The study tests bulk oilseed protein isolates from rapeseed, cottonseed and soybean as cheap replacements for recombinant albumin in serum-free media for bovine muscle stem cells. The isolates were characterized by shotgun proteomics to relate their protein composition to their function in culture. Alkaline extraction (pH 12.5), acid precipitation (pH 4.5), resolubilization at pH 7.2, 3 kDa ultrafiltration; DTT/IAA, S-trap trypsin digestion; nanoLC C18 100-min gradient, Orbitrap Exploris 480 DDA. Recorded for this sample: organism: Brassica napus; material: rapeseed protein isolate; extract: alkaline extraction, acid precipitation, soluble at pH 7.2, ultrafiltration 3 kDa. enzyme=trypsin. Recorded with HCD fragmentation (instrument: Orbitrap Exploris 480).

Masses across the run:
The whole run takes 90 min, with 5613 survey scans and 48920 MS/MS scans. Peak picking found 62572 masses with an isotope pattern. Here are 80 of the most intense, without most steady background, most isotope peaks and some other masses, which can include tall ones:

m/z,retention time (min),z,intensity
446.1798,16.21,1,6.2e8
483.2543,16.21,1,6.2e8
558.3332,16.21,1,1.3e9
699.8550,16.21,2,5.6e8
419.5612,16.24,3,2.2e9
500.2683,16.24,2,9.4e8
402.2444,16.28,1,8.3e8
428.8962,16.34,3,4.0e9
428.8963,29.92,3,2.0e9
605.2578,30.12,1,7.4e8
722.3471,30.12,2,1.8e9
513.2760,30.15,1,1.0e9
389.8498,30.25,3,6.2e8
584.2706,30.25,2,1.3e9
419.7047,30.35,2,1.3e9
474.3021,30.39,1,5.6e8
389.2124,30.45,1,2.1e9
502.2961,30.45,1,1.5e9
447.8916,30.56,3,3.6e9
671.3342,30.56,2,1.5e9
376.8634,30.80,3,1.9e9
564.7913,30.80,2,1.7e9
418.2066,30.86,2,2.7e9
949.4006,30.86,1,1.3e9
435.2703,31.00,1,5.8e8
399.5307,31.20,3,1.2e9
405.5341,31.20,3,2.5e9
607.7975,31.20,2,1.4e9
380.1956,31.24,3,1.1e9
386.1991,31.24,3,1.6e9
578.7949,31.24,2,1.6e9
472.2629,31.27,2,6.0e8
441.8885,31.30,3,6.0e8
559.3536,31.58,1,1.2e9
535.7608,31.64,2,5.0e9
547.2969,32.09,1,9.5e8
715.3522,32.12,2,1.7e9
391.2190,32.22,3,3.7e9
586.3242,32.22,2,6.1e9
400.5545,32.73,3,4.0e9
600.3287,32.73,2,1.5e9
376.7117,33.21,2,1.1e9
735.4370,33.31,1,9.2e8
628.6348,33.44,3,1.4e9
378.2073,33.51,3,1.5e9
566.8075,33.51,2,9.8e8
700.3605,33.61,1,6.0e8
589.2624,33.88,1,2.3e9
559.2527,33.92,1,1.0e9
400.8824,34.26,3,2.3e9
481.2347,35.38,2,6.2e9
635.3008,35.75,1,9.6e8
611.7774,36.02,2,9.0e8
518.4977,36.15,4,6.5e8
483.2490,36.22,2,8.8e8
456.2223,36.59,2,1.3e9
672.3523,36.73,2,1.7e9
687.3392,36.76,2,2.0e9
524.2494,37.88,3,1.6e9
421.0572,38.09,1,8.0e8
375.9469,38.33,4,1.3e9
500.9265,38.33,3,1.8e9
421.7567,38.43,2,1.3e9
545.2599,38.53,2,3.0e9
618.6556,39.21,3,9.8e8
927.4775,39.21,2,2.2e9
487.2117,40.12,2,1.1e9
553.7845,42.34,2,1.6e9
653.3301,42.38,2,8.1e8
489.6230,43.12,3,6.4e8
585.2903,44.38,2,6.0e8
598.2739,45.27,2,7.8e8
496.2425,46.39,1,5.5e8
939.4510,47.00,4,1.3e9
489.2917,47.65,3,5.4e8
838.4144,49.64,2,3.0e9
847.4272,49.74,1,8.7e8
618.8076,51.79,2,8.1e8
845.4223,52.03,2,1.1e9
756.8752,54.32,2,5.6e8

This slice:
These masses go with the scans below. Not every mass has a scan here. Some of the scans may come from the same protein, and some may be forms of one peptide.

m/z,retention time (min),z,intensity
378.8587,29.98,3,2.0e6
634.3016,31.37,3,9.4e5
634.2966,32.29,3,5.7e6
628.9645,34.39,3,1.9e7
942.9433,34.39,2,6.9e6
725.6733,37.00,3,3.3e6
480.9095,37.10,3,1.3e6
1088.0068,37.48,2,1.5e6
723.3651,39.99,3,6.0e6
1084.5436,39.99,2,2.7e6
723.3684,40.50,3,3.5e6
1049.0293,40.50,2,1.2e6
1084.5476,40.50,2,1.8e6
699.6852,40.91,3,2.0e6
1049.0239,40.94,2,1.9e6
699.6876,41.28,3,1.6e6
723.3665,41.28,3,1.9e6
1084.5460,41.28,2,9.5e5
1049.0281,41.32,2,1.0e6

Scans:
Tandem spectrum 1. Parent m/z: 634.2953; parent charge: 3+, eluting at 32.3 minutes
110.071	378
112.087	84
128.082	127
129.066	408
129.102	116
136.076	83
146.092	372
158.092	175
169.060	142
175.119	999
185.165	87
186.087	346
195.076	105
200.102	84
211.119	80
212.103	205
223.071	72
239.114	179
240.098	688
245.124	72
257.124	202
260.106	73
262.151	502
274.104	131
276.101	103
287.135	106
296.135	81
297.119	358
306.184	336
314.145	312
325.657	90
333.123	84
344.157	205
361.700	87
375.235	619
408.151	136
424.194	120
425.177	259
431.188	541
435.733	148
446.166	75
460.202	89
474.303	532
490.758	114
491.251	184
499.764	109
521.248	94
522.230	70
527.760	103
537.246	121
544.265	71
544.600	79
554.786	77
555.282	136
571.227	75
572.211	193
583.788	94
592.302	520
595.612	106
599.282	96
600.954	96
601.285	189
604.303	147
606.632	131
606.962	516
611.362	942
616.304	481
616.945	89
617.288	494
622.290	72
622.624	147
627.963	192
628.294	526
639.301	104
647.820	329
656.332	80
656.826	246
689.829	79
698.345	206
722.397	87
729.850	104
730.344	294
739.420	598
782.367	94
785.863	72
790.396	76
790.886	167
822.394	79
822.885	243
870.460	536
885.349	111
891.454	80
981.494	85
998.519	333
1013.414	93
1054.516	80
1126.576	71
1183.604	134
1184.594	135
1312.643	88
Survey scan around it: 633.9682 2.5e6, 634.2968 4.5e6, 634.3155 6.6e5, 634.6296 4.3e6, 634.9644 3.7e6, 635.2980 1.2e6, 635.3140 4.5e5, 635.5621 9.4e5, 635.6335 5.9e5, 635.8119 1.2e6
Peptide: QQGQM(+15.99)Q(+0.98)GQQMQHVISR
Conf.: high
Labelled peaks: 175.119 [y1]; 611.362 [y5]; 240.098 [b2-NH3]; 375.235 [y3]; 739.420 [y6]; 870.460 [y7]; 474.303 [y4]; 628.294 [parent-H2O+++]; 592.302 [y10++]; 262.151 [y2]; 110.071 [Imm-H]; 297.119 [b3-NH3]; 186.087 [internal QG]; 306.184 [y5++]; 998.519 [y8]; 647.820 [y11-H2O++]; 314.145 [b3]; 730.344 [y12++]; 425.177 [b4-NH3]; 656.826 [y11++]; 822.885 [y14++]; 698.345 [y12-CH4SO++]; 257.124 [b2]; 572.211 [b5-NH3]; 491.251 [y8-NH3++]; 239.114 [b2-H2O]; 158.092 [y1-NH3]; 790.886 [y14-CH4SO++]; 435.733 [y7++]; 555.282 [y9-NH3++]; 1183.604 [y10]; 424.194 [b4-H2O]; 490.758 [y8-H2O++]; 885.349 [b8-H2O]; 499.764 [y8++]; 276.101 [internal QM(+15.99)]; 583.788 [y10-NH3++]; 1013.414 [b9-H2O]; 1312.643 [y11]; 361.700 [y6-NH3++]; 722.397 [y6-NH3]; 981.494 [y8-NH3]; 112.087 [Imm-R-NH3]; 333.123 [internal GQM(+15.99)]; 296.135 [b3-H2O]; 554.786 [y9-H2O++]; 571.227 [b5-H2O]; 260.106 [internal QM]; 785.863 [y13-NH3++]; 245.124 [y2-NH3]; 1126.576 [y9]

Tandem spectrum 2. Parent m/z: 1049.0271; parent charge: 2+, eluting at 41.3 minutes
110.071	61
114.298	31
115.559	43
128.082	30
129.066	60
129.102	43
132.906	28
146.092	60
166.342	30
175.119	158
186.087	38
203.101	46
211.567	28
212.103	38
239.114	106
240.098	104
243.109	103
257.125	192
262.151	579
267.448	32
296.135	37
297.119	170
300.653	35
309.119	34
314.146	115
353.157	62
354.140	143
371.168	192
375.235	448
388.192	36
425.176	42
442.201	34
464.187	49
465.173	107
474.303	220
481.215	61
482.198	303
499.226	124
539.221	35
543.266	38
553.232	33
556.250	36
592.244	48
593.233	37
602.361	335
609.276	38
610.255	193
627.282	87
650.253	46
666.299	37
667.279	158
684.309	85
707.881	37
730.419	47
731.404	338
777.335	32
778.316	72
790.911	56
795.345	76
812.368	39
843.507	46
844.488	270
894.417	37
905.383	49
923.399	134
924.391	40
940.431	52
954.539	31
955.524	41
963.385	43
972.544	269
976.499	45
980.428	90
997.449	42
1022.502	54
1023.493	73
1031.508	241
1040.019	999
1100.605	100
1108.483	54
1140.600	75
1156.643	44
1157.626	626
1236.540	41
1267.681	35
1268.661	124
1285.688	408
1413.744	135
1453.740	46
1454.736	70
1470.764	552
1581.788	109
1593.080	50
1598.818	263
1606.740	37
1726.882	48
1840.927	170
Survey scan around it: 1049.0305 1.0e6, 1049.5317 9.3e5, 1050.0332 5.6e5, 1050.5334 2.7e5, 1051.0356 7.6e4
Peptide: QQGGQQGQQGQQLQ(+0.98)QVISR
Conf.: fairly high
Labelled peaks: 1040.019 [parent-H2O++]; 1157.626 [y10]; 262.151 [y2]; 1470.764 [y13]; 375.235 [y3]; 1285.688 [y11]; 731.404 [y6]; 602.361 [y5]; 482.198 [b5-NH3]; 844.488 [y7]; 972.544 [y8]; 1598.818 [y14]; 474.303 [y4]; 610.255 [b6-NH3]; 257.125 [b2]; 371.168 [b4]; 297.119 [b3-NH3]; 1840.927 [y17]; 175.119 [y1]; 667.279 [b7-NH3]; 354.140 [b4-NH3]; 1413.744 [y12]; 923.399 [b9-NH3]; 499.226 [b5]; 1268.661 [y11-NH3]; 314.146 [b3]; 1581.788 [y14-NH3]; 239.114 [b2-H2O]; 240.098 [b2-NH3]; 243.109 [internal QGG]; 1100.605 [y9]; 627.282 [b6]; 684.309 [b7]; 795.345 [b8-NH3]; 1140.600 [y10-NH3]; 1454.736 [y13-NH3 M+1]; 353.157 [b4-H2O]; 481.215 [b5-H2O]; 790.911 [y14-H2O++]; 1108.483 [b11-NH3]; 940.431 [b9]; 1726.882 [y15]; 1453.740 [y13-NH3]; 997.449 [b10]; 955.524 [y8-NH3]; 1236.540 [b12-NH3]; 812.368 [b8]; 186.087 [internal QG]; 609.276 [b6-H2O]; 296.135 [b3-H2O]; 666.299 [b7-H2O]; 1267.681 [y11-H2O]; 442.201 [internal QQGQ]; 954.539 [y8-H2O]

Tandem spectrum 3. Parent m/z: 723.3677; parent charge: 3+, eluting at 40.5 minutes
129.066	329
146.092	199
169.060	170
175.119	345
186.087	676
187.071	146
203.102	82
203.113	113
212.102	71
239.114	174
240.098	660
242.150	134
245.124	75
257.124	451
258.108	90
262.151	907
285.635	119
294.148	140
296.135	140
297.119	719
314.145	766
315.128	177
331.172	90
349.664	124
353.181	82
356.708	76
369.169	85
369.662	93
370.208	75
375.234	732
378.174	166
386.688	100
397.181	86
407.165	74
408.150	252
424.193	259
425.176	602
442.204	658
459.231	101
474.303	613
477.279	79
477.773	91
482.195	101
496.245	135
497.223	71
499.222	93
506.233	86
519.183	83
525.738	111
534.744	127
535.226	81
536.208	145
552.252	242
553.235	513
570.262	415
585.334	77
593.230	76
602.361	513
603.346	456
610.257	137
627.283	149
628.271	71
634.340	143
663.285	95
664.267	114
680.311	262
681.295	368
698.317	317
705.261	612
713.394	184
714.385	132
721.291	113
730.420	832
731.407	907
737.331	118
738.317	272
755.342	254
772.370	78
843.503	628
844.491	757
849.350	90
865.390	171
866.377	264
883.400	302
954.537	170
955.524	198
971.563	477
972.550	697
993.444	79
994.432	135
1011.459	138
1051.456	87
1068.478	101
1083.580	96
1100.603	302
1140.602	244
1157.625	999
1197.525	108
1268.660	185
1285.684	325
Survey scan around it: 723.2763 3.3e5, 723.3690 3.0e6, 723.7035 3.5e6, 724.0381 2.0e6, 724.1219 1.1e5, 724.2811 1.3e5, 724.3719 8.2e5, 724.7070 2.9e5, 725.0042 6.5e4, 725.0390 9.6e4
Peptide: QQGQQQGQQGQ(+0.98)QLQQVISR
Conf.: low
Other possibilities: QQGQQQGQQGQQLQQ(+0.98)VISR (very low); QQGQQQGQQGQQ(+0.98)LQQVISR (very low); QQGQQQGQQGQQLQ(+0.98)QVISR (very low)
Labelled peaks for the first candidate: 1157.625 [y10]; 262.151 [y2]; 730.420 [y6]; 314.145 [b3]; 375.234 [y3]; 297.119 [b3-NH3]; 186.087 [internal QG]; 240.098 [b2-NH3]; 442.204 [b4]; 843.503 [y7]; 474.303 [y4]; 425.176 [b4-NH3]; 602.361 [y5]; 553.235 [b5-NH3]; 971.563 [y8]; 257.124 [b2]; 570.262 [b5]; 681.295 [b6-NH3]; 175.119 [y1]; 1285.684 [y11]; 698.317 [b6]; 1100.603 [y9]; 883.400 [b8]; 738.317 [b7-NH3]; 866.377 [b8-NH3]; 680.311 [b6-H2O]; 424.193 [b4-H2O]; 755.342 [b7]; 1140.602 [y10-NH3]; 552.252 [b5-H2O]; 1268.660 [y11-NH3]; 713.394 [y6-NH3]; 315.128 [internal QGQ(+0.98)]; 239.114 [b2-H2O]; 865.390 [b8-H2O]; 954.537 [y8-NH3]; 187.071 [internal GQ(+0.98)]; 634.340 [y11-H2O++]; 296.135 [b3-H2O]; 1011.459 [b9]; 994.432 [b9-NH3]; 242.150 [internal QL]; 737.331 [b7-H2O]; 1197.525 [b11]; 1068.478 [b10]; 1083.580 [y9-NH3]; 477.773 [y8-NH3++]; 258.108 [internal Q(+0.98)Q]; 1051.456 [b10-NH3]; 477.279 [y8-H2O++]; 993.444 [b9-H2O]; 585.334 [y5-NH3]; 356.708 [y6-H2O++]; 245.124 [y2-NH3]; 370.208 [internal QLQ]

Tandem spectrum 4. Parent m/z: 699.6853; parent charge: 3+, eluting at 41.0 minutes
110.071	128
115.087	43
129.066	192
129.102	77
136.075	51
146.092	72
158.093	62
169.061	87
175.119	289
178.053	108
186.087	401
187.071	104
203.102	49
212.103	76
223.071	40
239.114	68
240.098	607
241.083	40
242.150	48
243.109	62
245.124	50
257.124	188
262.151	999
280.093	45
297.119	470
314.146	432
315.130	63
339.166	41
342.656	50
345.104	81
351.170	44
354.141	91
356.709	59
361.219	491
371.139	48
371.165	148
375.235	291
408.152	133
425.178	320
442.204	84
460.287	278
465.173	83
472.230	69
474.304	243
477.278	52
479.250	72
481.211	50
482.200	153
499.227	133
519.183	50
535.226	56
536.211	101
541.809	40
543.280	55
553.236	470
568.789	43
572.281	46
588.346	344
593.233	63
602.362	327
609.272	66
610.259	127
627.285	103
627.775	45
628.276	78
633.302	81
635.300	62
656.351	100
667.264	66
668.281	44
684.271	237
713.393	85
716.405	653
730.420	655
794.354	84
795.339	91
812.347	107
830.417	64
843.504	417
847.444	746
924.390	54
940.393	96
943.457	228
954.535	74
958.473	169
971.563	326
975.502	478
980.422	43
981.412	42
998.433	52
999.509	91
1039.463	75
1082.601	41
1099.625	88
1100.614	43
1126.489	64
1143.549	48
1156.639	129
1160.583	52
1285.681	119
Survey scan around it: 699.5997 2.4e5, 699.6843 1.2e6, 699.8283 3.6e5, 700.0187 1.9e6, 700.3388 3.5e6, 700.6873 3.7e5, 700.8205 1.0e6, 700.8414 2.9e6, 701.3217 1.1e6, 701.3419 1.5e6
Same neutral mass as scan 2, at another charge and at about the same time. A modification may sit on another residue here, which would move the fragments between the two sites. Recurring here: scan 2's b5, b6, y1, y2, y3, y4, y5 and y11.
Peptide: QQGGQQGQQ(+0.98)GQQLQQVISR
Conf.: fairly high
Labelled peaks: 262.151 [y2]; 730.420 [y6]; 240.098 [b2-NH3]; 297.119 [b3-NH3]; 314.146 [b3]; 843.504 [y7]; 186.087 [internal QG]; 602.362 [y5]; 971.563 [y8]; 375.235 [y3]; 175.119 [y1]; 474.304 [y4]; 257.124 [b2]; 482.200 [b5-NH3]; 371.165 [b4]; 499.227 [b5]; 1156.639 [y10]; 610.259 [b6-NH3]; 1285.681 [y11]; 187.071 [internal Q(+0.98)G]; 627.285 [b6]; 795.339 [b8-NH3]; 354.141 [b4-NH3]; 1099.625 [y9]; 713.393 [y6-NH3]; 442.204 [internal QQGQ]; 794.354 [b8-H2O]; 954.535 [y8-NH3]; 239.114 [b2-H2O]; 609.272 [b6-H2O]; 1126.489 [b11]; 315.130 [internal GQQ(+0.98)]; 158.093 [y1-NH3]; 243.109 [internal QGG]; 356.709 [y6-H2O++]; 998.433 [b10]; 477.278 [y8-H2O++]; 481.211 [b5-H2O]; 245.124 [y2-NH3]; 242.150 [internal QL]; 980.422 [b10-H2O]; 1082.601 [y9-NH3]

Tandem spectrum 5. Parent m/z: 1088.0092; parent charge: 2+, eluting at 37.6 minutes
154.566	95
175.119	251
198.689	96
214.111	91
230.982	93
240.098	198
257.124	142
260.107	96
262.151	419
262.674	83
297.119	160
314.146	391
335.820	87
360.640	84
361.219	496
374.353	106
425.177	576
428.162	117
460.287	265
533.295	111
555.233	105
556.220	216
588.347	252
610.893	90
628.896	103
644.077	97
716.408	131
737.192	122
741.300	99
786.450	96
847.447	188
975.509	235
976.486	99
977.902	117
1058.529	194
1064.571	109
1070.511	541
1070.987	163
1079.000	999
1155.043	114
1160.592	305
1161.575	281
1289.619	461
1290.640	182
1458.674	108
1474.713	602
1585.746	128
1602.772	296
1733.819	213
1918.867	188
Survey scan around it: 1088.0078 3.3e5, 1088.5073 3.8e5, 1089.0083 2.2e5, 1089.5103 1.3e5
Peptide: QQGQMQGQQ(+0.98)GQQMQQVVSR
Conf.: low
Other possibilities: QQGQMQGQQGQ(+0.98)QMQQVVSR (very low); QQGQMQGQQGQQ(+0.98)MQQVVSR (very low)
Labelled peaks for the first candidate: 1079.000 [parent-H2O++]; 1474.713 [y13]; 425.177 [b4-NH3]; 361.219 [y3]; 1289.619 [y11]; 262.151 [y2]; 314.146 [b3]; 1160.592 [y10]; 1602.772 [y14]; 460.287 [y4]; 588.347 [y5]; 175.119 [y1]; 975.509 [y8]; 556.220 [b5-NH3]; 1733.819 [y15]; 240.098 [b2-NH3]; 1918.867 [y17]; 847.447 [y7]; 297.119 [b3-NH3]; 257.124 [b2]; 716.408 [y6]; 1585.746 [y14-NH3]; 555.233 [b5-H2O]; 741.300 [b7-NH3]; 260.107 [internal QM]

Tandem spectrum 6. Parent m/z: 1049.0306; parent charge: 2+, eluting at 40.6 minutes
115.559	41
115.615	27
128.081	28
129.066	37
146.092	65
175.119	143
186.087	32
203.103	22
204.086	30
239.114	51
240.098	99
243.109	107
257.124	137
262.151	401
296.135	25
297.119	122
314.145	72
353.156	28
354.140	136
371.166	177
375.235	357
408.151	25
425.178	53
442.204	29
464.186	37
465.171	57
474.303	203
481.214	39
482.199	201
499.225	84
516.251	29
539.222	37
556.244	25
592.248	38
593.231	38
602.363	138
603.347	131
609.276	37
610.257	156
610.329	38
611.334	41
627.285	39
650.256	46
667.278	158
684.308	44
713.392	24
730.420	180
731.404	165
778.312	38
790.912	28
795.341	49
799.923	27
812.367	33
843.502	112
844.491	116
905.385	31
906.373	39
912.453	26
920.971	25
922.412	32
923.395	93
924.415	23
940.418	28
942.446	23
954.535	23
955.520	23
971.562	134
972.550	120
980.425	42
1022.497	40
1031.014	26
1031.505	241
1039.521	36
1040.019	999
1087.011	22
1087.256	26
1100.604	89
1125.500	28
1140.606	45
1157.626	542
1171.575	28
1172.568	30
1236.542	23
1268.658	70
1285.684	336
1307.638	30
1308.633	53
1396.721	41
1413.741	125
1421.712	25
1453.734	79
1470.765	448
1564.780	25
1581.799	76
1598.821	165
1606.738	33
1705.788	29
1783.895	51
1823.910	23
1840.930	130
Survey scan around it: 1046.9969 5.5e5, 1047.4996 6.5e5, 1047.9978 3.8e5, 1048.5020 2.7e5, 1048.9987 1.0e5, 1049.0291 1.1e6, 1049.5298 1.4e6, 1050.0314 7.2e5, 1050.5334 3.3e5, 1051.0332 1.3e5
Peptide: QQGGQQGQQGQQLQ(+0.98)QVISR
Conf.: low
Other possibilities: QQGGQQGQQGQQ(+0.98)LQQVISR (very low); QQGGQQGQQGQQLQQ(+0.98)VISR (very low)
Labelled peaks for the first candidate: 1040.019 [parent-H2O++]; 1157.626 [y10]; 1470.765 [y13]; 262.151 [y2]; 375.235 [y3]; 1285.684 [y11]; 474.303 [y4]; 482.199 [b5-NH3]; 371.166 [b4]; 731.404 [y6]; 1598.821 [y14]; 667.278 [b7-NH3]; 610.257 [b6-NH3]; 175.119 [y1]; 602.363 [y5]; 257.124 [b2]; 354.140 [b4-NH3]; 1840.930 [y17]; 1413.741 [y12]; 297.119 [b3-NH3]; 972.550 [y8]; 844.491 [y7]; 243.109 [internal QGG]; 240.098 [b2-NH3]; 923.395 [b9-NH3]; 1100.604 [y9]; 499.225 [b5]; 1453.734 [y13-NH3]; 1581.799 [y14-NH3]; 314.145 [b3]; 1268.658 [y11-NH3]; 1783.895 [y16]; 239.114 [b2-H2O]; 795.341 [b8-NH3]; 1140.606 [y10-NH3]; 684.308 [b7]; 980.425 [b10-NH3]; 1396.721 [y12-NH3]; 481.214 [b5-H2O]; 627.285 [b6]; 609.276 [b6-H2O]; 812.367 [b8]; 922.412 [b9-H2O]; 186.087 [internal QG]; 1705.788 [b16-NH3]; 442.204 [internal QQGQ]; 790.912 [y14-H2O++]; 940.418 [b9]; 353.156 [b4-H2O]; 1125.500 [b11]; 799.923 [y14++]; 912.453 [y17-NH3++]; 296.135 [b3-H2O]; 920.971 [y17++]; 713.392 [y6-H2O]; 1236.542 [b12-NH3]; 955.520 [y8-NH3]; 1823.910 [y17-NH3]; 954.535 [y8-H2O]

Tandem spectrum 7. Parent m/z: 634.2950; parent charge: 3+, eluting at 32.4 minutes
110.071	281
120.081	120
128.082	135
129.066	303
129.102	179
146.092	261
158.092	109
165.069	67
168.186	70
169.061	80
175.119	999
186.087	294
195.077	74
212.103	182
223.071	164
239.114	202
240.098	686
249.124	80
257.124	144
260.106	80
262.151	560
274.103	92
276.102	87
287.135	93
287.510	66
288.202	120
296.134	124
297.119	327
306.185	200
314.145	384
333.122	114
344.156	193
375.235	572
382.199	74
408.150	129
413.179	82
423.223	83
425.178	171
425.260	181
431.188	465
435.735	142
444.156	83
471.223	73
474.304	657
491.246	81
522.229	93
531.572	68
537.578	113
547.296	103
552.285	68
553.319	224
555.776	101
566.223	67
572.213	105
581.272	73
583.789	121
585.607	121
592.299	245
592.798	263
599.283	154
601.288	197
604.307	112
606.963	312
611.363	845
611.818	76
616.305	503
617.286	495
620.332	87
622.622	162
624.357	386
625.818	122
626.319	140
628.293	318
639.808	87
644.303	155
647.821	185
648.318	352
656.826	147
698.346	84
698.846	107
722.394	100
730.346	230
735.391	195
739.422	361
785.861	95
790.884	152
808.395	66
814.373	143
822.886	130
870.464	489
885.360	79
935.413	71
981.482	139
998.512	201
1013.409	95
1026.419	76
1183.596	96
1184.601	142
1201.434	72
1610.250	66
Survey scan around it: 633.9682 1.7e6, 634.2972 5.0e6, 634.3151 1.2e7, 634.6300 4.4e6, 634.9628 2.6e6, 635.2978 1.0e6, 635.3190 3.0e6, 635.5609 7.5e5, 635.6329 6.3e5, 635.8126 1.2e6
The same precursor as scan 1 and at about the same time. Recurring here: scan 1's y7, y7++, y8, y10, y10++, y11++, y12++ and y14++.
Peptide: QQGQM(+15.99)Q(+0.98)GQQMQHVISR
Conf.: low
Other possibilities: QQGQM(+15.99)QGQ(+0.98)QMQHVISR (very low)
Labelled peaks for the first candidate: 175.119 [y1]; 611.363 [y5]; 240.098 [b2-NH3]; 474.304 [y4]; 375.235 [y3]; 262.151 [y2]; 870.464 [y7]; 314.145 [b3]; 739.422 [y6]; 648.318 [y11-NH3++]; 297.119 [b3-NH3]; 628.293 [parent-H2O+++]; 186.087 [internal QG]; 110.071 [Imm-H]; 592.798 [y10++ M+1]; 592.299 [y10++]; 730.346 [y12++]; 239.114 [b2-H2O]; 998.512 [y8]; 306.185 [y5++]; 647.821 [y11-H2O++]; 425.178 [b4-NH3]; 790.884 [y14-CH4SO++]; 656.826 [y11++]; 257.124 [b2]; 814.373 [y14-NH3++]; 435.735 [y7++]; 981.482 [y8-NH3]; 822.886 [y14++]; 296.134 [b3-H2O]; 583.789 [y10-NH3++]; 333.122 [internal GQM(+15.99)]; 158.092 [y1-NH3]; 698.846 [y12-CH4SO++ M+1]; 572.213 [b5-NH3]; 722.394 [y6-NH3]; 1183.596 [y10]; 1013.409 [b9-H2O]; 785.861 [y13-NH3++]; 276.102 [internal QM(+15.99)]; 698.346 [y12-CH4SO++]; 491.246 [y8-NH3++]; 260.106 [internal QM]; 885.360 [b8-H2O]

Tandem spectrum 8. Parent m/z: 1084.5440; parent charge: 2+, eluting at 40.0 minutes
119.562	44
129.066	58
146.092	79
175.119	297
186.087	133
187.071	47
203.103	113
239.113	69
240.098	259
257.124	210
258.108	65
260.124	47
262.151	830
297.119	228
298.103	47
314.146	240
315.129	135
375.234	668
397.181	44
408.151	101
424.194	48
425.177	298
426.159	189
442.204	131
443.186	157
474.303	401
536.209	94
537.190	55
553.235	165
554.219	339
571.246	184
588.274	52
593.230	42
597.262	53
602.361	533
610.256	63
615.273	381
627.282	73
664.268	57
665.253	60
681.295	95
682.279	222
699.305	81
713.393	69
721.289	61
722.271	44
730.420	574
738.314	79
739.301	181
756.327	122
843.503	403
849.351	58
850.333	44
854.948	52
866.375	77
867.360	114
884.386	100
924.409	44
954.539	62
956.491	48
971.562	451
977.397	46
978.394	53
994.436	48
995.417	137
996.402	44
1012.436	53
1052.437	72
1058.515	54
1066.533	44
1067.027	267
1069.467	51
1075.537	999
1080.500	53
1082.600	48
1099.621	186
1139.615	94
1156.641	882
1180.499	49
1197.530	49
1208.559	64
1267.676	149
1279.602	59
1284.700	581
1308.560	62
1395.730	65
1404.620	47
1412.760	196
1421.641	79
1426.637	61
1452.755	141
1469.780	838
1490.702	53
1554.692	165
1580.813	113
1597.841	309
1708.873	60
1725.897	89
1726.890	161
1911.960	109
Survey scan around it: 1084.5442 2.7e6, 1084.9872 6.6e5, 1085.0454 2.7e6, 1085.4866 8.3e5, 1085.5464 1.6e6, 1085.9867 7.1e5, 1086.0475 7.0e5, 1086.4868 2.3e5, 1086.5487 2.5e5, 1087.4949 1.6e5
Peptide: QQGQQ(+0.98)QGQQGQQLQQVISR
Conf.: low
Other possibilities: QQGQ(+0.98)QQGQQGQQLQQVISR (low)
Labelled peaks for the first candidate: 1075.537 [parent-H2O++]; 1156.641 [y10]; 1469.780 [y13]; 262.151 [y2]; 375.234 [y3]; 1284.700 [y11]; 730.420 [y6]; 602.361 [y5]; 971.562 [y8]; 843.503 [y7]; 474.303 [y4]; 554.219 [b5-NH3]; 1597.841 [y14]; 425.177 [b4-NH3]; 175.119 [y1]; 240.098 [b2-NH3]; 314.146 [b3]; 297.119 [b3-NH3]; 682.279 [b6-NH3]; 257.124 [b2]; 1412.760 [y12]; 1099.621 [y9]; 571.246 [b5]; 739.301 [b7-NH3]; 553.235 [b5-H2O]; 1726.890 [y15]; 443.186 [internal QGQQ(+0.98)]; 1267.676 [y11-NH3]; 1452.755 [y13-NH3]; 995.417 [b9-NH3]; 315.129 [internal GQQ(+0.98)]; 186.087 [internal QG]; 442.204 [b4]; 756.327 [b7]; 867.360 [b8-NH3]; 1580.813 [y14-NH3]; 1911.960 [y17]; 884.386 [b8]; 681.295 [b6-H2O]; 1139.615 [y10-NH3]; 699.305 [b6]; 1421.641 [b13-NH3]; 738.314 [b7-H2O]; 866.375 [b8-H2O]; 1052.437 [b10-NH3]; 239.113 [b2-H2O]; 713.393 [y6-NH3]; 1395.730 [y12-NH3]; 258.108 [internal QQ(+0.98)]; 1308.560 [b12-NH3]; 954.539 [y8-NH3]; 1708.873 [y15-H2O]; 1012.436 [b9]; 1069.467 [b10]; 1197.530 [b11]; 1180.499 [b11-NH3]; 424.194 [b4-H2O]; 956.491 [y17++]; 994.436 [b9-H2O]; 1082.600 [y9-NH3]

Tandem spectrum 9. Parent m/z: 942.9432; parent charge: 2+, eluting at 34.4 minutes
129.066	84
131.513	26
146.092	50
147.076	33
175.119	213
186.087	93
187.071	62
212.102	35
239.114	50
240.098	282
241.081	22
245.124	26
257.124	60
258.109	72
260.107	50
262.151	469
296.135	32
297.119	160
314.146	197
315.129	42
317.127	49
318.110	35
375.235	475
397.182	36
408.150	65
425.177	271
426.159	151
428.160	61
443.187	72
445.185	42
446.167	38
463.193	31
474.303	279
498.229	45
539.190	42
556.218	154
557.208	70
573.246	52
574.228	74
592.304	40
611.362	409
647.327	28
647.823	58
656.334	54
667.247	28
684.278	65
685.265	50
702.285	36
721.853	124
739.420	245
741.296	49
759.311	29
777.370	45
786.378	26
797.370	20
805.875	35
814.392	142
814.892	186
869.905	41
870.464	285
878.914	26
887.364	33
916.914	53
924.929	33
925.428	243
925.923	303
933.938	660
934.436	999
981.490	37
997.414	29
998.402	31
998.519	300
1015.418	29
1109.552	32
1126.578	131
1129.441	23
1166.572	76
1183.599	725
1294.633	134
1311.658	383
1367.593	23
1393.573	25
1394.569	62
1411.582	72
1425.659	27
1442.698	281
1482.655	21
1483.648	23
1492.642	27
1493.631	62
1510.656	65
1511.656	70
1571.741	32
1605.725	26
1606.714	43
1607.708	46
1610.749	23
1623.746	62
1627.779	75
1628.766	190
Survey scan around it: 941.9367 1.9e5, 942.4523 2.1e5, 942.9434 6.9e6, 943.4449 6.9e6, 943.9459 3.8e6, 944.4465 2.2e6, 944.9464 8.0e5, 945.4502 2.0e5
Compared with scan 1, the neutral mass is about 15.99 Da lighter. Shared peaks include scan 1's y4, y5, y6, y7, y8, y9, y10 and y10++. Shifted by that mass, divided by the ion's charge: that scan's y14++ to 814.892.
Peptide: QQGQ(+0.98)MQGQQMQHVISR
Conf.: high
Labelled peaks: 934.436 [parent-NH3++]; 1183.599 [y10]; 933.938 [parent-H2O++]; 375.235 [y3]; 262.151 [y2]; 611.362 [y5]; 1311.658 [y11]; 998.519 [y8]; 870.464 [y7]; 240.098 [b2-NH3]; 1442.698 [y12]; 474.303 [y4]; 425.177 [b4-H2O]; 739.420 [y6]; 175.119 [y1]; 314.146 [b3]; 1628.766 [y14]; 814.892 [y14++]; 297.119 [b3-NH3]; 556.218 [b5-H2O]; 426.159 [b4-NH3]; 1294.633 [y11-NH3]; 1126.578 [y9]; 721.853 [y12++]; 186.087 [internal QG]; 1166.572 [y10-NH3]; 574.228 [b5]; 1411.582 [b12]; 443.187 [b4]; 1511.656 [b13 M+1]; 557.208 [b5-NH3]; 684.278 [b6-H2O]; 1510.656 [b13]; 187.071 [internal GQ(+0.98)]; 1394.569 [b12-NH3]; 1493.631 [b13-NH3]; 1623.746 [b14]; 257.124 [b2]; 647.823 [y11-NH3++]; 656.334 [y11++]; 239.114 [b2-H2O]; 260.107 [internal MQ]; 685.265 [b6-NH3]; 317.127 [internal MQG]; 741.296 [b7-H2O]; 1607.708 [b14-NH3 M+1]; 777.370 [y13-H2O++]; 1606.714 [b14-NH3]; 445.185 [internal MQGQ]; 315.129 [internal QGQ(+0.98)]; 869.905 [y15-H2O++]; 592.304 [y10++]; 446.167 [internal QGQ(+0.98)M]; 981.490 [y8-NH3]; 702.285 [b6]; 805.875 [y14-H2O++]; 318.110 [internal GQ(+0.98)M]; 887.364 [b8]; 1571.741 [y13]; 296.135 [b3-H2O]; 1109.552 [y9-NH3]; 998.402 [b9-NH3]; 997.414 [b9-H2O]; 1015.418 [b9]; 759.311 [b7]; 647.327 [y11-H2O++]; 1492.642 [b13-H2O]; 878.914 [y15++]; 245.124 [y2-NH3]; 786.378 [y13++]; 1605.725 [b14-H2O]; 1393.573 [b12-H2O]; 1610.749 [y14-H2O]; 1483.648 [a13 M+1]; 1129.441 [b10-NH3]; 1482.655 [a13]

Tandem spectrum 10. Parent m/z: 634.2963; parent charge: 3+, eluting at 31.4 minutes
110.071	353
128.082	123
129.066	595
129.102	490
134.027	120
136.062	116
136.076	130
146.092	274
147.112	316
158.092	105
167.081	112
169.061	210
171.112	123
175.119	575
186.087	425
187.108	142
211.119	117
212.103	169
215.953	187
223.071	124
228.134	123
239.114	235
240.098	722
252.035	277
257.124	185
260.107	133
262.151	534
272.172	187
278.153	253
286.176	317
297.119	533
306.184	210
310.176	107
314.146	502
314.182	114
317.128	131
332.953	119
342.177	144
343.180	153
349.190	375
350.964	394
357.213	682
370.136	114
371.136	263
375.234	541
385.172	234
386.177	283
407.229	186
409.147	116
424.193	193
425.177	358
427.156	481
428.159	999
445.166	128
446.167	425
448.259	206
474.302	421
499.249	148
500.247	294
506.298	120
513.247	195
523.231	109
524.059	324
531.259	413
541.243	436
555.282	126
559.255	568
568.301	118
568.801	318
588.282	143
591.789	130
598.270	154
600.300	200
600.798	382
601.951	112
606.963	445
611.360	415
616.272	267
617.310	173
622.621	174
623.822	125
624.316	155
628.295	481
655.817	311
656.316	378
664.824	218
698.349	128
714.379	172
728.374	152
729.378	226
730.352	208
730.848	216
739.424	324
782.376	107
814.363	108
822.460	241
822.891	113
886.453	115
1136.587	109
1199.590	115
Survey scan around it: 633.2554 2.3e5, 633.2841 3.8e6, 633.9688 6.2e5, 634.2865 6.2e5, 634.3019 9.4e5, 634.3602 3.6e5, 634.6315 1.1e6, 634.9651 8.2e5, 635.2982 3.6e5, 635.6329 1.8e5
The same precursor as scan 1. A modification may sit on another residue here, which would move the fragments between the two sites. Recurring here: that scan's b3, y1, y2, y3, y4, y5, y5++ and y6.
Peptide: QQGQMQ(+0.98)GQQM(+15.99)QHVISR
Conf.: fairly high
Labelled peaks: 240.098 [b2-NH3]; 175.119 [y1]; 375.234 [y3]; 262.151 [y2]; 297.119 [b3-NH3]; 314.146 [b3]; 628.295 [parent-H2O+++]; 446.167 [internal GQMQ(+0.98)]; 474.302 [y4]; 611.360 [y5]; 656.316 [y11-H2O++ M+1]; 425.177 [b4-NH3]; 110.071 [Imm-H]; 739.424 [y6]; 655.817 [y11-H2O++]; 822.460 [y7-CH4SO]; 239.114 [b2-H2O]; 664.824 [y11++]; 306.184 [y5++]; 600.300 [y10++]; 424.193 [b4-H2O]; 257.124 [b2]; 499.249 [y8-NH3++]; 317.128 [internal GQM]; 591.789 [y10-NH3++]; 568.301 [y10-CH4SO++]; 886.453 [y7]; 1199.590 [y10]; 814.363 [y14-NH3++]; 158.092 [y1-NH3]

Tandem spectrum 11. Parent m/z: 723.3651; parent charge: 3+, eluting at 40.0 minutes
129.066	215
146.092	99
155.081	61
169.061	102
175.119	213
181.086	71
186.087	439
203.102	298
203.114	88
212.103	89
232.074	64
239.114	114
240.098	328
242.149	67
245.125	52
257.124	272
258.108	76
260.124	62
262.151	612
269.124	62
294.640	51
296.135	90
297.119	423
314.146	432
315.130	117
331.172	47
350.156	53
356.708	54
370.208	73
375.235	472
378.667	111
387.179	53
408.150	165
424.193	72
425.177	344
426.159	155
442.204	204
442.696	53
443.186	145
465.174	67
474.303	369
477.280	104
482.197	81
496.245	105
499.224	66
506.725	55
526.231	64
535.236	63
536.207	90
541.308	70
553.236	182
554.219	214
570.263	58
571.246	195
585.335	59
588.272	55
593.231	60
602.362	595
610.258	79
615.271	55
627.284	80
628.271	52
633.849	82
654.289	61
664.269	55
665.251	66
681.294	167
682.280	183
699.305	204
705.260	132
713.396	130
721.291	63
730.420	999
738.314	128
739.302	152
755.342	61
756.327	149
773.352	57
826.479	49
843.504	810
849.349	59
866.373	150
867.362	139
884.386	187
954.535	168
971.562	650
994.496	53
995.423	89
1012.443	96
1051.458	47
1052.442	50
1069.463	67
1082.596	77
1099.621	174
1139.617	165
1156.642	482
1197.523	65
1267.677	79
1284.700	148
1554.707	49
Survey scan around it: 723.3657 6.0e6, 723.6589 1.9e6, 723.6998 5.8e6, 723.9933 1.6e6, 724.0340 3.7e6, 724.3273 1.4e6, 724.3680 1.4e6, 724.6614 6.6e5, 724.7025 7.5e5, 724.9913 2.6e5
Peptide: QQGQQ(+0.98)QGQQGQQLQQVISR
Conf.: low
Other possibilities: QQGQ(+0.98)QQGQQGQQLQQVISR (very low)
Labelled peaks for the first candidate: 730.420 [y6]; 843.504 [y7]; 971.562 [y8]; 262.151 [y2]; 602.362 [y5]; 1156.642 [y10]; 375.235 [y3]; 186.087 [internal QG]; 314.146 [b3]; 297.119 [b3-NH3]; 474.303 [y4]; 425.177 [b4-NH3]; 240.098 [b2-NH3]; 257.124 [b2]; 554.219 [b5-NH3]; 175.119 [y1]; 442.204 [b4]; 699.305 [b6]; 571.246 [b5]; 884.386 [b8]; 682.280 [b6-NH3]; 553.236 [b5-H2O]; 1099.621 [y9]; 954.535 [y8-NH3]; 681.294 [b6-H2O]; 1139.617 [y10-NH3]; 739.302 [b7-NH3]; 866.373 [b8-H2O]; 756.327 [b7]; 1284.700 [y11]; 443.186 [internal QGQQ(+0.98)]; 867.362 [b8-NH3]; 713.396 [y6-NH3]; 738.314 [b7-H2O]; 315.130 [internal GQQ(+0.98)]; 239.114 [b2-H2O]; 477.280 [y8-H2O++]; 1012.443 [b9]; 296.135 [b3-H2O]; 995.423 [b9-NH3]; 633.849 [y11-H2O++]; 1267.677 [y11-NH3]; 1082.596 [y9-NH3]; 258.108 [internal QQ(+0.98)]; 370.208 [internal QQL]; 424.193 [b4-H2O]; 541.308 [y9-H2O++]; 242.149 [internal QL]; 1069.463 [b10]; 1197.523 [b11]; 585.335 [y5-NH3]; 356.708 [y6-H2O++]; 245.125 [y2-NH3]; 1052.442 [b10-NH3]; 826.479 [y7-NH3]; 1051.458 [b10-H2O]

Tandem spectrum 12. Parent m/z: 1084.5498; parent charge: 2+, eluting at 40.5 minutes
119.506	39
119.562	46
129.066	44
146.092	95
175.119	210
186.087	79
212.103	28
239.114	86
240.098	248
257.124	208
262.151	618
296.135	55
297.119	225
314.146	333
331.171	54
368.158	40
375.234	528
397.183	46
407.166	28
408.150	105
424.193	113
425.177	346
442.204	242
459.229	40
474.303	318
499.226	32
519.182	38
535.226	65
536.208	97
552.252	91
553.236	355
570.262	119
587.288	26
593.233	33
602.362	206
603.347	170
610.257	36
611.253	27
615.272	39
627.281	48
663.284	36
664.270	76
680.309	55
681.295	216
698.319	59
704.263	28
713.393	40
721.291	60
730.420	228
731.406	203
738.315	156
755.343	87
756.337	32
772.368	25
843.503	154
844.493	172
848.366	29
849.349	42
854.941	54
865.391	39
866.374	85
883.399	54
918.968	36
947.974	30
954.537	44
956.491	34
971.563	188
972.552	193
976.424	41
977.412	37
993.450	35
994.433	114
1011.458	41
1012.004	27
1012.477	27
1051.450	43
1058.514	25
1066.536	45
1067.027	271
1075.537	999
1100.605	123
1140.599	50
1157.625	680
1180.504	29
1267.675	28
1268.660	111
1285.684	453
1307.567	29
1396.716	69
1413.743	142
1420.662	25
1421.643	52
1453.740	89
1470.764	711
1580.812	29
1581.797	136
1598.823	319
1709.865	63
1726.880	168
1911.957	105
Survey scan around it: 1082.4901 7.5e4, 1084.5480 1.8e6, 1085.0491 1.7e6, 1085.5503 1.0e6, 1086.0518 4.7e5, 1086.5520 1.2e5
Peptide: QQGQQQGQQGQ(+0.98)QLQQVISR
Conf.: fairly high
Other possibilities: QQGQQQGQQGQQ(+0.98)LQQVISR (very low)
Labelled peaks for the first candidate: 1075.537 [parent-H2O++]; 1470.764 [y13]; 1157.625 [y10]; 262.151 [y2]; 375.234 [y3]; 1285.684 [y11]; 553.236 [b5-NH3]; 425.177 [b4-NH3]; 314.146 [b3]; 1598.823 [y14]; 474.303 [y4]; 240.098 [b2-NH3]; 442.204 [b4]; 730.420 [y6]; 297.119 [b3-NH3]; 681.295 [b6-NH3]; 175.119 [y1]; 257.124 [b2]; 602.362 [y5]; 971.563 [y8]; 1726.880 [y15]; 738.315 [b7-NH3]; 843.503 [y7]; 1413.743 [y12]; 1581.797 [y14-NH3]; 1100.605 [y9]; 570.262 [b5]; 994.433 [b9-NH3]; 424.193 [b4-H2O]; 1268.660 [y11-NH3]; 1911.957 [y17]; 552.252 [b5-H2O]; 1453.740 [y13-NH3]; 755.343 [b7]; 239.114 [b2-H2O]; 866.374 [b8-NH3]; 186.087 [internal QG]; 1396.716 [y12-NH3]; 1709.865 [y15-NH3]; 698.319 [b6]; 296.135 [b3-H2O]; 680.309 [b6-H2O]; 883.399 [b8]; 854.941 [y15-H2O++]; 1421.643 [b13-NH3]; 1140.599 [y10-NH3]; 954.537 [y8-NH3]; 1051.450 [b10-NH3]; 1011.458 [b9]; 713.393 [y6-NH3]; 865.391 [b8-H2O]; 918.968 [y16-H2O++]; 993.450 [b9-H2O]; 956.491 [y17++]; 947.974 [y17-NH3++]; 1307.567 [b12-H2O]; 1580.812 [y14-H2O]; 1180.504 [b11-NH3]; 1267.675 [y11-H2O]; 1012.004 [y18-NH3++]; 1420.662 [b13-H2O]

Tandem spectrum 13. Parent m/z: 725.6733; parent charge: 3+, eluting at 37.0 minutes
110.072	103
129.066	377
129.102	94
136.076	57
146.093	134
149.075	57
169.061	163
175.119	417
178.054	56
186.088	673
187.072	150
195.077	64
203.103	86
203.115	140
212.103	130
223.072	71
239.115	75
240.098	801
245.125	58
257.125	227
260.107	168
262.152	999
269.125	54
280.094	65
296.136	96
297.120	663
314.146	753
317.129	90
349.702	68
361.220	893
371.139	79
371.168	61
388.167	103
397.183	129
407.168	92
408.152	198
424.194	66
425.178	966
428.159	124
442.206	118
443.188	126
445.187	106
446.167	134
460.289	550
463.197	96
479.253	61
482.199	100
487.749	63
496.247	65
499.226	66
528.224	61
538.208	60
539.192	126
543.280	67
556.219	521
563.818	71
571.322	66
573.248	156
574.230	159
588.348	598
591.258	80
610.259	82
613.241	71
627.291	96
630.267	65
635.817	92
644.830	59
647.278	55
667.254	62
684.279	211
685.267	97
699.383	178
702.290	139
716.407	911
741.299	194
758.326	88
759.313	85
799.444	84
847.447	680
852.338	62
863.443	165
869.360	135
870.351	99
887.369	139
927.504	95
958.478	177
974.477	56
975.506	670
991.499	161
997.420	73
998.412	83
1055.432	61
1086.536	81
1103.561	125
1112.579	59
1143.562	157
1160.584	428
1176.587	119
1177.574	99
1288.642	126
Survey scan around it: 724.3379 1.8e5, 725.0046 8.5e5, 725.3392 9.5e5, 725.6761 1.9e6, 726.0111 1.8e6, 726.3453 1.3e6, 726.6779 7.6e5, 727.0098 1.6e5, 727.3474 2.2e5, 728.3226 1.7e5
Peptide: QQGQMQ(+0.98)GQQGQQMQQVVSR
Conf.: medium
Other possibilities: QQGQ(+0.98)MQGQQGQQMQQVVSR (very low); QQGQMQGQ(+0.98)QGQQMQQVVSR (very low)
Labelled peaks for the first candidate: 262.152 [y2]; 425.178 [b4-NH3]; 716.407 [y6]; 361.220 [y3]; 240.098 [b2-NH3]; 314.146 [b3]; 847.447 [y7]; 186.088 [internal QG]; 975.506 [y8]; 297.120 [b3-NH3]; 588.348 [y5]; 460.289 [y4]; 556.219 [b5-NH3]; 1160.584 [y10]; 175.119 [y1]; 257.125 [b2]; 684.279 [b6-H2O]; 741.299 [b7-H2O]; 699.383 [y6-NH3]; 958.478 [y8-NH3]; 260.107 [internal QM]; 1143.562 [y10-NH3]; 573.248 [b5]; 187.072 [internal Q(+0.98)G]; 702.290 [b6]; 887.369 [b8]; 869.360 [b8-H2O]; 443.188 [internal Q(+0.98)GQQ]; 1288.642 [y11]; 1103.561 [y9]; 442.206 [b4]; 445.187 [internal QGQM]; 388.167 [internal QQM]; 870.351 [b8-NH3]; 685.267 [b6-NH3]; 296.136 [b3-H2O]; 635.817 [y11-H2O++]; 317.129 [internal GQM]; 759.313 [b7]; 1086.536 [y9-NH3]; 239.115 [b2-H2O]; 997.420 [b9-H2O]; 349.702 [y6-H2O++]; 543.280 [y9-H2O++]; 424.194 [b4-H2O]; 571.322 [y5-NH3]; 1055.432 [b10-NH3]; 479.253 [y8-H2O++]; 371.168 [internal GQQG]; 644.830 [y11++]; 245.125 [y2-NH3]

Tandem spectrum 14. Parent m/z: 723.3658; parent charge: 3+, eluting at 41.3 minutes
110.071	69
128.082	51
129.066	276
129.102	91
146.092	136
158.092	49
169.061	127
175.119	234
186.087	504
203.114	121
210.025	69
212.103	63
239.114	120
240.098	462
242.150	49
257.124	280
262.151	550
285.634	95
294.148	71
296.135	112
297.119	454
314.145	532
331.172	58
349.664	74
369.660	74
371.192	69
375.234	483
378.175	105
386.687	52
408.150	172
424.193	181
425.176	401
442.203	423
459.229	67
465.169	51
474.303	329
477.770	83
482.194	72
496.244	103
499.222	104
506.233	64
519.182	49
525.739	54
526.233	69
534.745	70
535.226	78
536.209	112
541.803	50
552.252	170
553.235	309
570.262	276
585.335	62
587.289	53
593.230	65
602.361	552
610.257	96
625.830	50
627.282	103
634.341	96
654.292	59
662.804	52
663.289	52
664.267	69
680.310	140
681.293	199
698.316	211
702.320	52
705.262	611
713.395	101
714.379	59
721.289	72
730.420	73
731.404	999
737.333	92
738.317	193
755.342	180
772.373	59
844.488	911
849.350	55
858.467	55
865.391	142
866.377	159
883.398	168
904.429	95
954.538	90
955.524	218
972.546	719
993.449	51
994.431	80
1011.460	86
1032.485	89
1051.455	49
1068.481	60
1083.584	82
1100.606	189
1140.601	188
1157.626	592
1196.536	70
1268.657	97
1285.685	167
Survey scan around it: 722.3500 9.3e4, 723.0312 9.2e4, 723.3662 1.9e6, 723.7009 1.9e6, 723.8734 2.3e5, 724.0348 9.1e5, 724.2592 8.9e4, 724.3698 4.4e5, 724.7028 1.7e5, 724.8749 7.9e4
The same neutral mass as scan 12, in a different charge state. A modification may sit on another residue here, which would move the fragments between the two sites. Shared peaks include scan 12's y1, y2, y3, y4, y5, y9, y10 and y11.
Peptide: QQGQQQGQQGQQLQ(+0.98)QVISR
Conf.: high
Labelled peaks: 731.404 [y6]; 844.488 [y7]; 972.546 [y8]; 1157.626 [y10]; 602.361 [y5]; 262.151 [y2]; 314.145 [b3]; 186.087 [internal QG]; 375.234 [y3]; 240.098 [b2-NH3]; 297.119 [b3-NH3]; 442.203 [b4]; 425.176 [b4-NH3]; 474.303 [y4]; 553.235 [b5-NH3]; 257.124 [b2]; 570.262 [b5]; 175.119 [y1]; 955.524 [y8-NH3]; 698.316 [b6]; 681.293 [b6-NH3]; 738.317 [b7-NH3]; 1100.606 [y9]; 1140.601 [y10-NH3]; 424.193 [b4-H2O]; 755.342 [b7]; 552.252 [b5-H2O]; 883.398 [b8]; 1285.685 [y11]; 866.377 [b8-NH3]; 865.391 [b8-H2O]; 680.310 [b6-H2O]; 239.114 [b2-H2O]; 296.135 [b3-H2O]; 713.395 [y6-H2O]; 1268.657 [y11-NH3]; 634.341 [y11-H2O++]; 737.333 [b7-H2O]; 954.538 [y8-H2O]; 1011.460 [b9]; 477.770 [y8-H2O++]; 1083.584 [y9-NH3]; 994.431 [b9-NH3]; 1196.536 [b11]; 371.192 [internal QLQ(+0.98)]; 585.335 [y5-NH3]; 1068.481 [b10]; 714.379 [y6-NH3]; 993.449 [b9-H2O]; 541.803 [y9-H2O++]; 242.150 [internal QL]; 158.092 [y1-NH3]; 1051.455 [b10-NH3]

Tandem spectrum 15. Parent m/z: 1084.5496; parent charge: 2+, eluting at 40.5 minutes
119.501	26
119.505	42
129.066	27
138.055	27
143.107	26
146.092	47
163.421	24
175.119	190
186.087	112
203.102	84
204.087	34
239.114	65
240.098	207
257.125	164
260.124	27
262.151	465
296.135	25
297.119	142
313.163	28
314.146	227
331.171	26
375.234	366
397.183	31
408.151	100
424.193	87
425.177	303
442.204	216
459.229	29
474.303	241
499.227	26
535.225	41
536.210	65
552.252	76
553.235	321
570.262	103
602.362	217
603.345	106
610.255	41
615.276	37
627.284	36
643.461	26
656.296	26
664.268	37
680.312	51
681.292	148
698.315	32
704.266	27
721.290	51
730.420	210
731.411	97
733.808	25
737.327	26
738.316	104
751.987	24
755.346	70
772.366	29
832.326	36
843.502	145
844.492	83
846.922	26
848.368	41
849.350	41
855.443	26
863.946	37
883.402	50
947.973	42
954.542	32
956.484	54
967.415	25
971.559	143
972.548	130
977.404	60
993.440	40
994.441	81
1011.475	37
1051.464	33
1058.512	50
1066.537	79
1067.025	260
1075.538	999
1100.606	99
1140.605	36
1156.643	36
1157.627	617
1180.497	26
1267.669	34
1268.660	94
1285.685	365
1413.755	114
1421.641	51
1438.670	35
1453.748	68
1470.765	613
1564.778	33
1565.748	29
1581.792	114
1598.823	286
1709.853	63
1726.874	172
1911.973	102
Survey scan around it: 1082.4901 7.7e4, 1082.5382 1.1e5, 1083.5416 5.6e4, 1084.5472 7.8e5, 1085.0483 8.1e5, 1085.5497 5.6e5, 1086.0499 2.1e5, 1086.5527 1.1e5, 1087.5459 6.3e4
Same precursor as scan 12 and at about the same time. Recurring here: that scan's y10, y11, y12, y13, y14, y15, y17 and y17++.
Peptide: QQGQQQGQQGQ(+0.98)QLQQVISR
Conf.: fairly high
Other possibilities: QQGQQQGQQGQQ(+0.98)LQQVISR (very low)
Labelled peaks for the first candidate: 1075.538 [parent-H2O++]; 1157.627 [y10]; 1470.765 [y13]; 262.151 [y2]; 375.234 [y3]; 1285.685 [y11]; 553.235 [b5-NH3]; 425.177 [b4-NH3]; 1598.823 [y14]; 474.303 [y4]; 314.146 [b3]; 602.362 [y5]; 442.204 [b4]; 730.420 [y6]; 240.098 [b2-NH3]; 175.119 [y1]; 1726.874 [y15]; 257.125 [b2]; 681.292 [b6-NH3]; 843.502 [y7]; 971.559 [y8]; 297.119 [b3-NH3]; 1413.755 [y12]; 1581.792 [y14-NH3]; 186.087 [internal QG]; 738.316 [b7-NH3]; 570.262 [b5]; 1911.973 [y17]; 1100.606 [y9]; 1268.660 [y11-NH3]; 424.193 [b4-H2O]; 994.441 [b9-NH3]; 552.252 [b5-H2O]; 755.346 [b7]; 1453.748 [y13-NH3]; 239.114 [b2-H2O]; 1709.853 [y15-NH3]; 956.484 [y17++]; 680.312 [b6-H2O]; 1421.641 [b13-NH3]; 883.402 [b8]; 947.973 [y17-NH3++]; 993.440 [b9-H2O]; 863.946 [y15++]; 1140.605 [y10-NH3]; 1438.670 [b13]; 1267.669 [y11-H2O]; 1051.464 [b10-NH3]; 954.542 [y8-NH3]; 698.315 [b6]; 737.327 [b7-H2O]; 1180.497 [b11-NH3]; 296.135 [b3-H2O]

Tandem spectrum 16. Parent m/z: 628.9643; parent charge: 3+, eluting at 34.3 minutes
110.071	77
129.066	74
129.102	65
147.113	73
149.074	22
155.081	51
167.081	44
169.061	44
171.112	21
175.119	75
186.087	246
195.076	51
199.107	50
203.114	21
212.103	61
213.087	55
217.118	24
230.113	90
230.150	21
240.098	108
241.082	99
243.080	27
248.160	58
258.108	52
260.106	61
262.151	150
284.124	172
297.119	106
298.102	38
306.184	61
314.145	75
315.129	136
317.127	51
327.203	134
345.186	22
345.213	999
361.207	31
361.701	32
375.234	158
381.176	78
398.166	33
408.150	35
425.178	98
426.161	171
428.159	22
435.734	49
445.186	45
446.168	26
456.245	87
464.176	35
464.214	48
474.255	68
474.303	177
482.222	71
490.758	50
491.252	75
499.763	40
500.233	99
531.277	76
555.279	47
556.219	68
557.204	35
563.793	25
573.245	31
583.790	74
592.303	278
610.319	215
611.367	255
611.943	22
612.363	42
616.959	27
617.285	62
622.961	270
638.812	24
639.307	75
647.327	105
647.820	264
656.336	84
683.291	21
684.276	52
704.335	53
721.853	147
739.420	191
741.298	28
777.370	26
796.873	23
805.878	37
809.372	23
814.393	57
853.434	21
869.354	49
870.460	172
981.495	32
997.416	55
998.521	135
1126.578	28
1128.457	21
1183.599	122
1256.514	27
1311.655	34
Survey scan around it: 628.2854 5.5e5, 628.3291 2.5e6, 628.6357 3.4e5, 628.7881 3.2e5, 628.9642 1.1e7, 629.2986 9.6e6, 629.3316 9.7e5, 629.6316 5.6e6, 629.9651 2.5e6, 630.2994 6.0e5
Same neutral mass as scan 9, in a different charge state and at about the same time. A modification may sit on another residue here, which would move the fragments between the two sites. Shared peaks include scan 9's y7, y8, y9, y10, y10++, y11, y11++ and y12++.
Peptide: QQ(+0.98)GQMQGQQMQHVISR
Conf.: fairly high
Other possibilities: Q(+0.98)QGQMQGQQMQHVISR (very low)
Labelled peaks for the first candidate: 592.303 [y10++]; 622.961 [parent-H2O+++]; 647.820 [y11-NH3++]; 611.367 [y5]; 186.087 [internal GQ]; 739.420 [y6]; 474.303 [y4]; 870.460 [y7]; 426.161 [b4-NH3]; 375.234 [y3]; 262.151 [y2]; 721.853 [y12++]; 315.129 [b3]; 998.521 [y8]; 1183.599 [y10]; 240.098 [b2-H2O]; 297.119 [b3-H2O]; 647.327 [y11-H2O++]; 241.082 [b2-NH3]; 425.178 [b4-H2O]; 230.113 [a2]; 656.336 [y11++]; 110.071 [Imm-H]; 175.119 [y1]; 491.252 [y8-NH3++]; 314.145 [internal QGQ]; 583.790 [y10-NH3++]; 556.219 [b5-H2O]; 306.184 [y5++]; 260.106 [internal QM]; 814.393 [y14++]; 997.416 [b9-H2O]; 258.108 [b2]; 684.276 [b6-H2O]; 317.127 [internal GQM]; 490.758 [y8-H2O++]; 435.734 [y7++]; 869.354 [b8-H2O]; 555.279 [y9-NH3++]; 445.186 [internal GQMQ]; 499.763 [y8++]; 298.102 [b3-NH3]; 805.878 [y14-NH3++]; 557.204 [b5-NH3]; 1311.655 [y11]; 981.495 [y8-NH3]; 361.701 [y6-NH3++]; 361.207 [y6-H2O++]; 741.298 [b7-H2O]; 1126.578 [y9]; 1256.514 [b11-H2O]; 446.168 [internal Q(+0.98)GQM]; 777.370 [y13-NH3++]; 563.793 [y9++]; 853.434 [y7-NH3]; 1128.457 [b10-H2O]

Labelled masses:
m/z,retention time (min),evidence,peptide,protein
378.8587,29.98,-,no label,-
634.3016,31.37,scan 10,QQGQMQ(+0.98)GQQM(+15.99)QHVISR,a variant or close relative of NAP1
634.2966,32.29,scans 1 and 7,QQGQM(+15.99)Q(+0.98)GQQMQHVISR,a variant or close relative of NAP1
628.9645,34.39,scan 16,QQ(+0.98)GQMQGQQMQHVISR (site uncertain),a variant or close relative of NAP1
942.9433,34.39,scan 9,QQGQ(+0.98)MQGQQMQHVISR,a variant or close relative of NAP1
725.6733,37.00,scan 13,QQGQMQ(+0.98)GQQGQQMQQVVSR (site uncertain),a variant or close relative of NAP1
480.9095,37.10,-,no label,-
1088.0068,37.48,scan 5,QQGQMQGQQ(+0.98)GQQMQQVVSR (site uncertain),a variant or close relative of NAP1
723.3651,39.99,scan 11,QQGQQ(+0.98)QGQQGQQLQQVISR (site uncertain),a variant or close relative of NAP1
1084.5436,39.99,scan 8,QQGQQ(+0.98)QGQQGQQLQQVISR (site uncertain),a variant or close relative of NAP1
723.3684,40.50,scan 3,QQGQQQGQQGQ(+0.98)QLQQVISR (site uncertain),a variant or close relative of NAP1
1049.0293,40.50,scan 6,QQGGQQGQQGQQLQ(+0.98)QVISR (site uncertain),a variant or close relative of NAP1
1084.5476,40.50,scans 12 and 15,QQGQQQGQQGQ(+0.98)QLQQVISR (site uncertain),a variant or close relative of NAP1
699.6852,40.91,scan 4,QQGGQQGQQ(+0.98)GQQLQQVISR,a variant or close relative of NAP1
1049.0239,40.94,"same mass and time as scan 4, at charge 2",QQGGQQGQQ(+0.98)GQQLQQVISR,a variant or close relative of NAP1
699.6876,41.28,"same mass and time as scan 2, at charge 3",QQGGQQGQQGQQLQ(+0.98)QVISR,a variant or close relative of NAP1
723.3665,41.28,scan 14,QQGQQQGQQGQQLQ(+0.98)QVISR,a variant or close relative of NAP1
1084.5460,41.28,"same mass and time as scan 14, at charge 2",QQGQQQGQQGQQLQ(+0.98)QVISR,a variant or close relative of NAP1
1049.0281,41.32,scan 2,QQGGQQGQQGQQLQ(+0.98)QVISR,a variant or close relative of NAP1

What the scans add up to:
- Scans 1, 2, 3, 4, 5, 6, 7, 8, 9, 10, 11, 12, 13, 14, 15 and 16: 4 peptides of Napin (NAP1, P17333) or of its close relatives.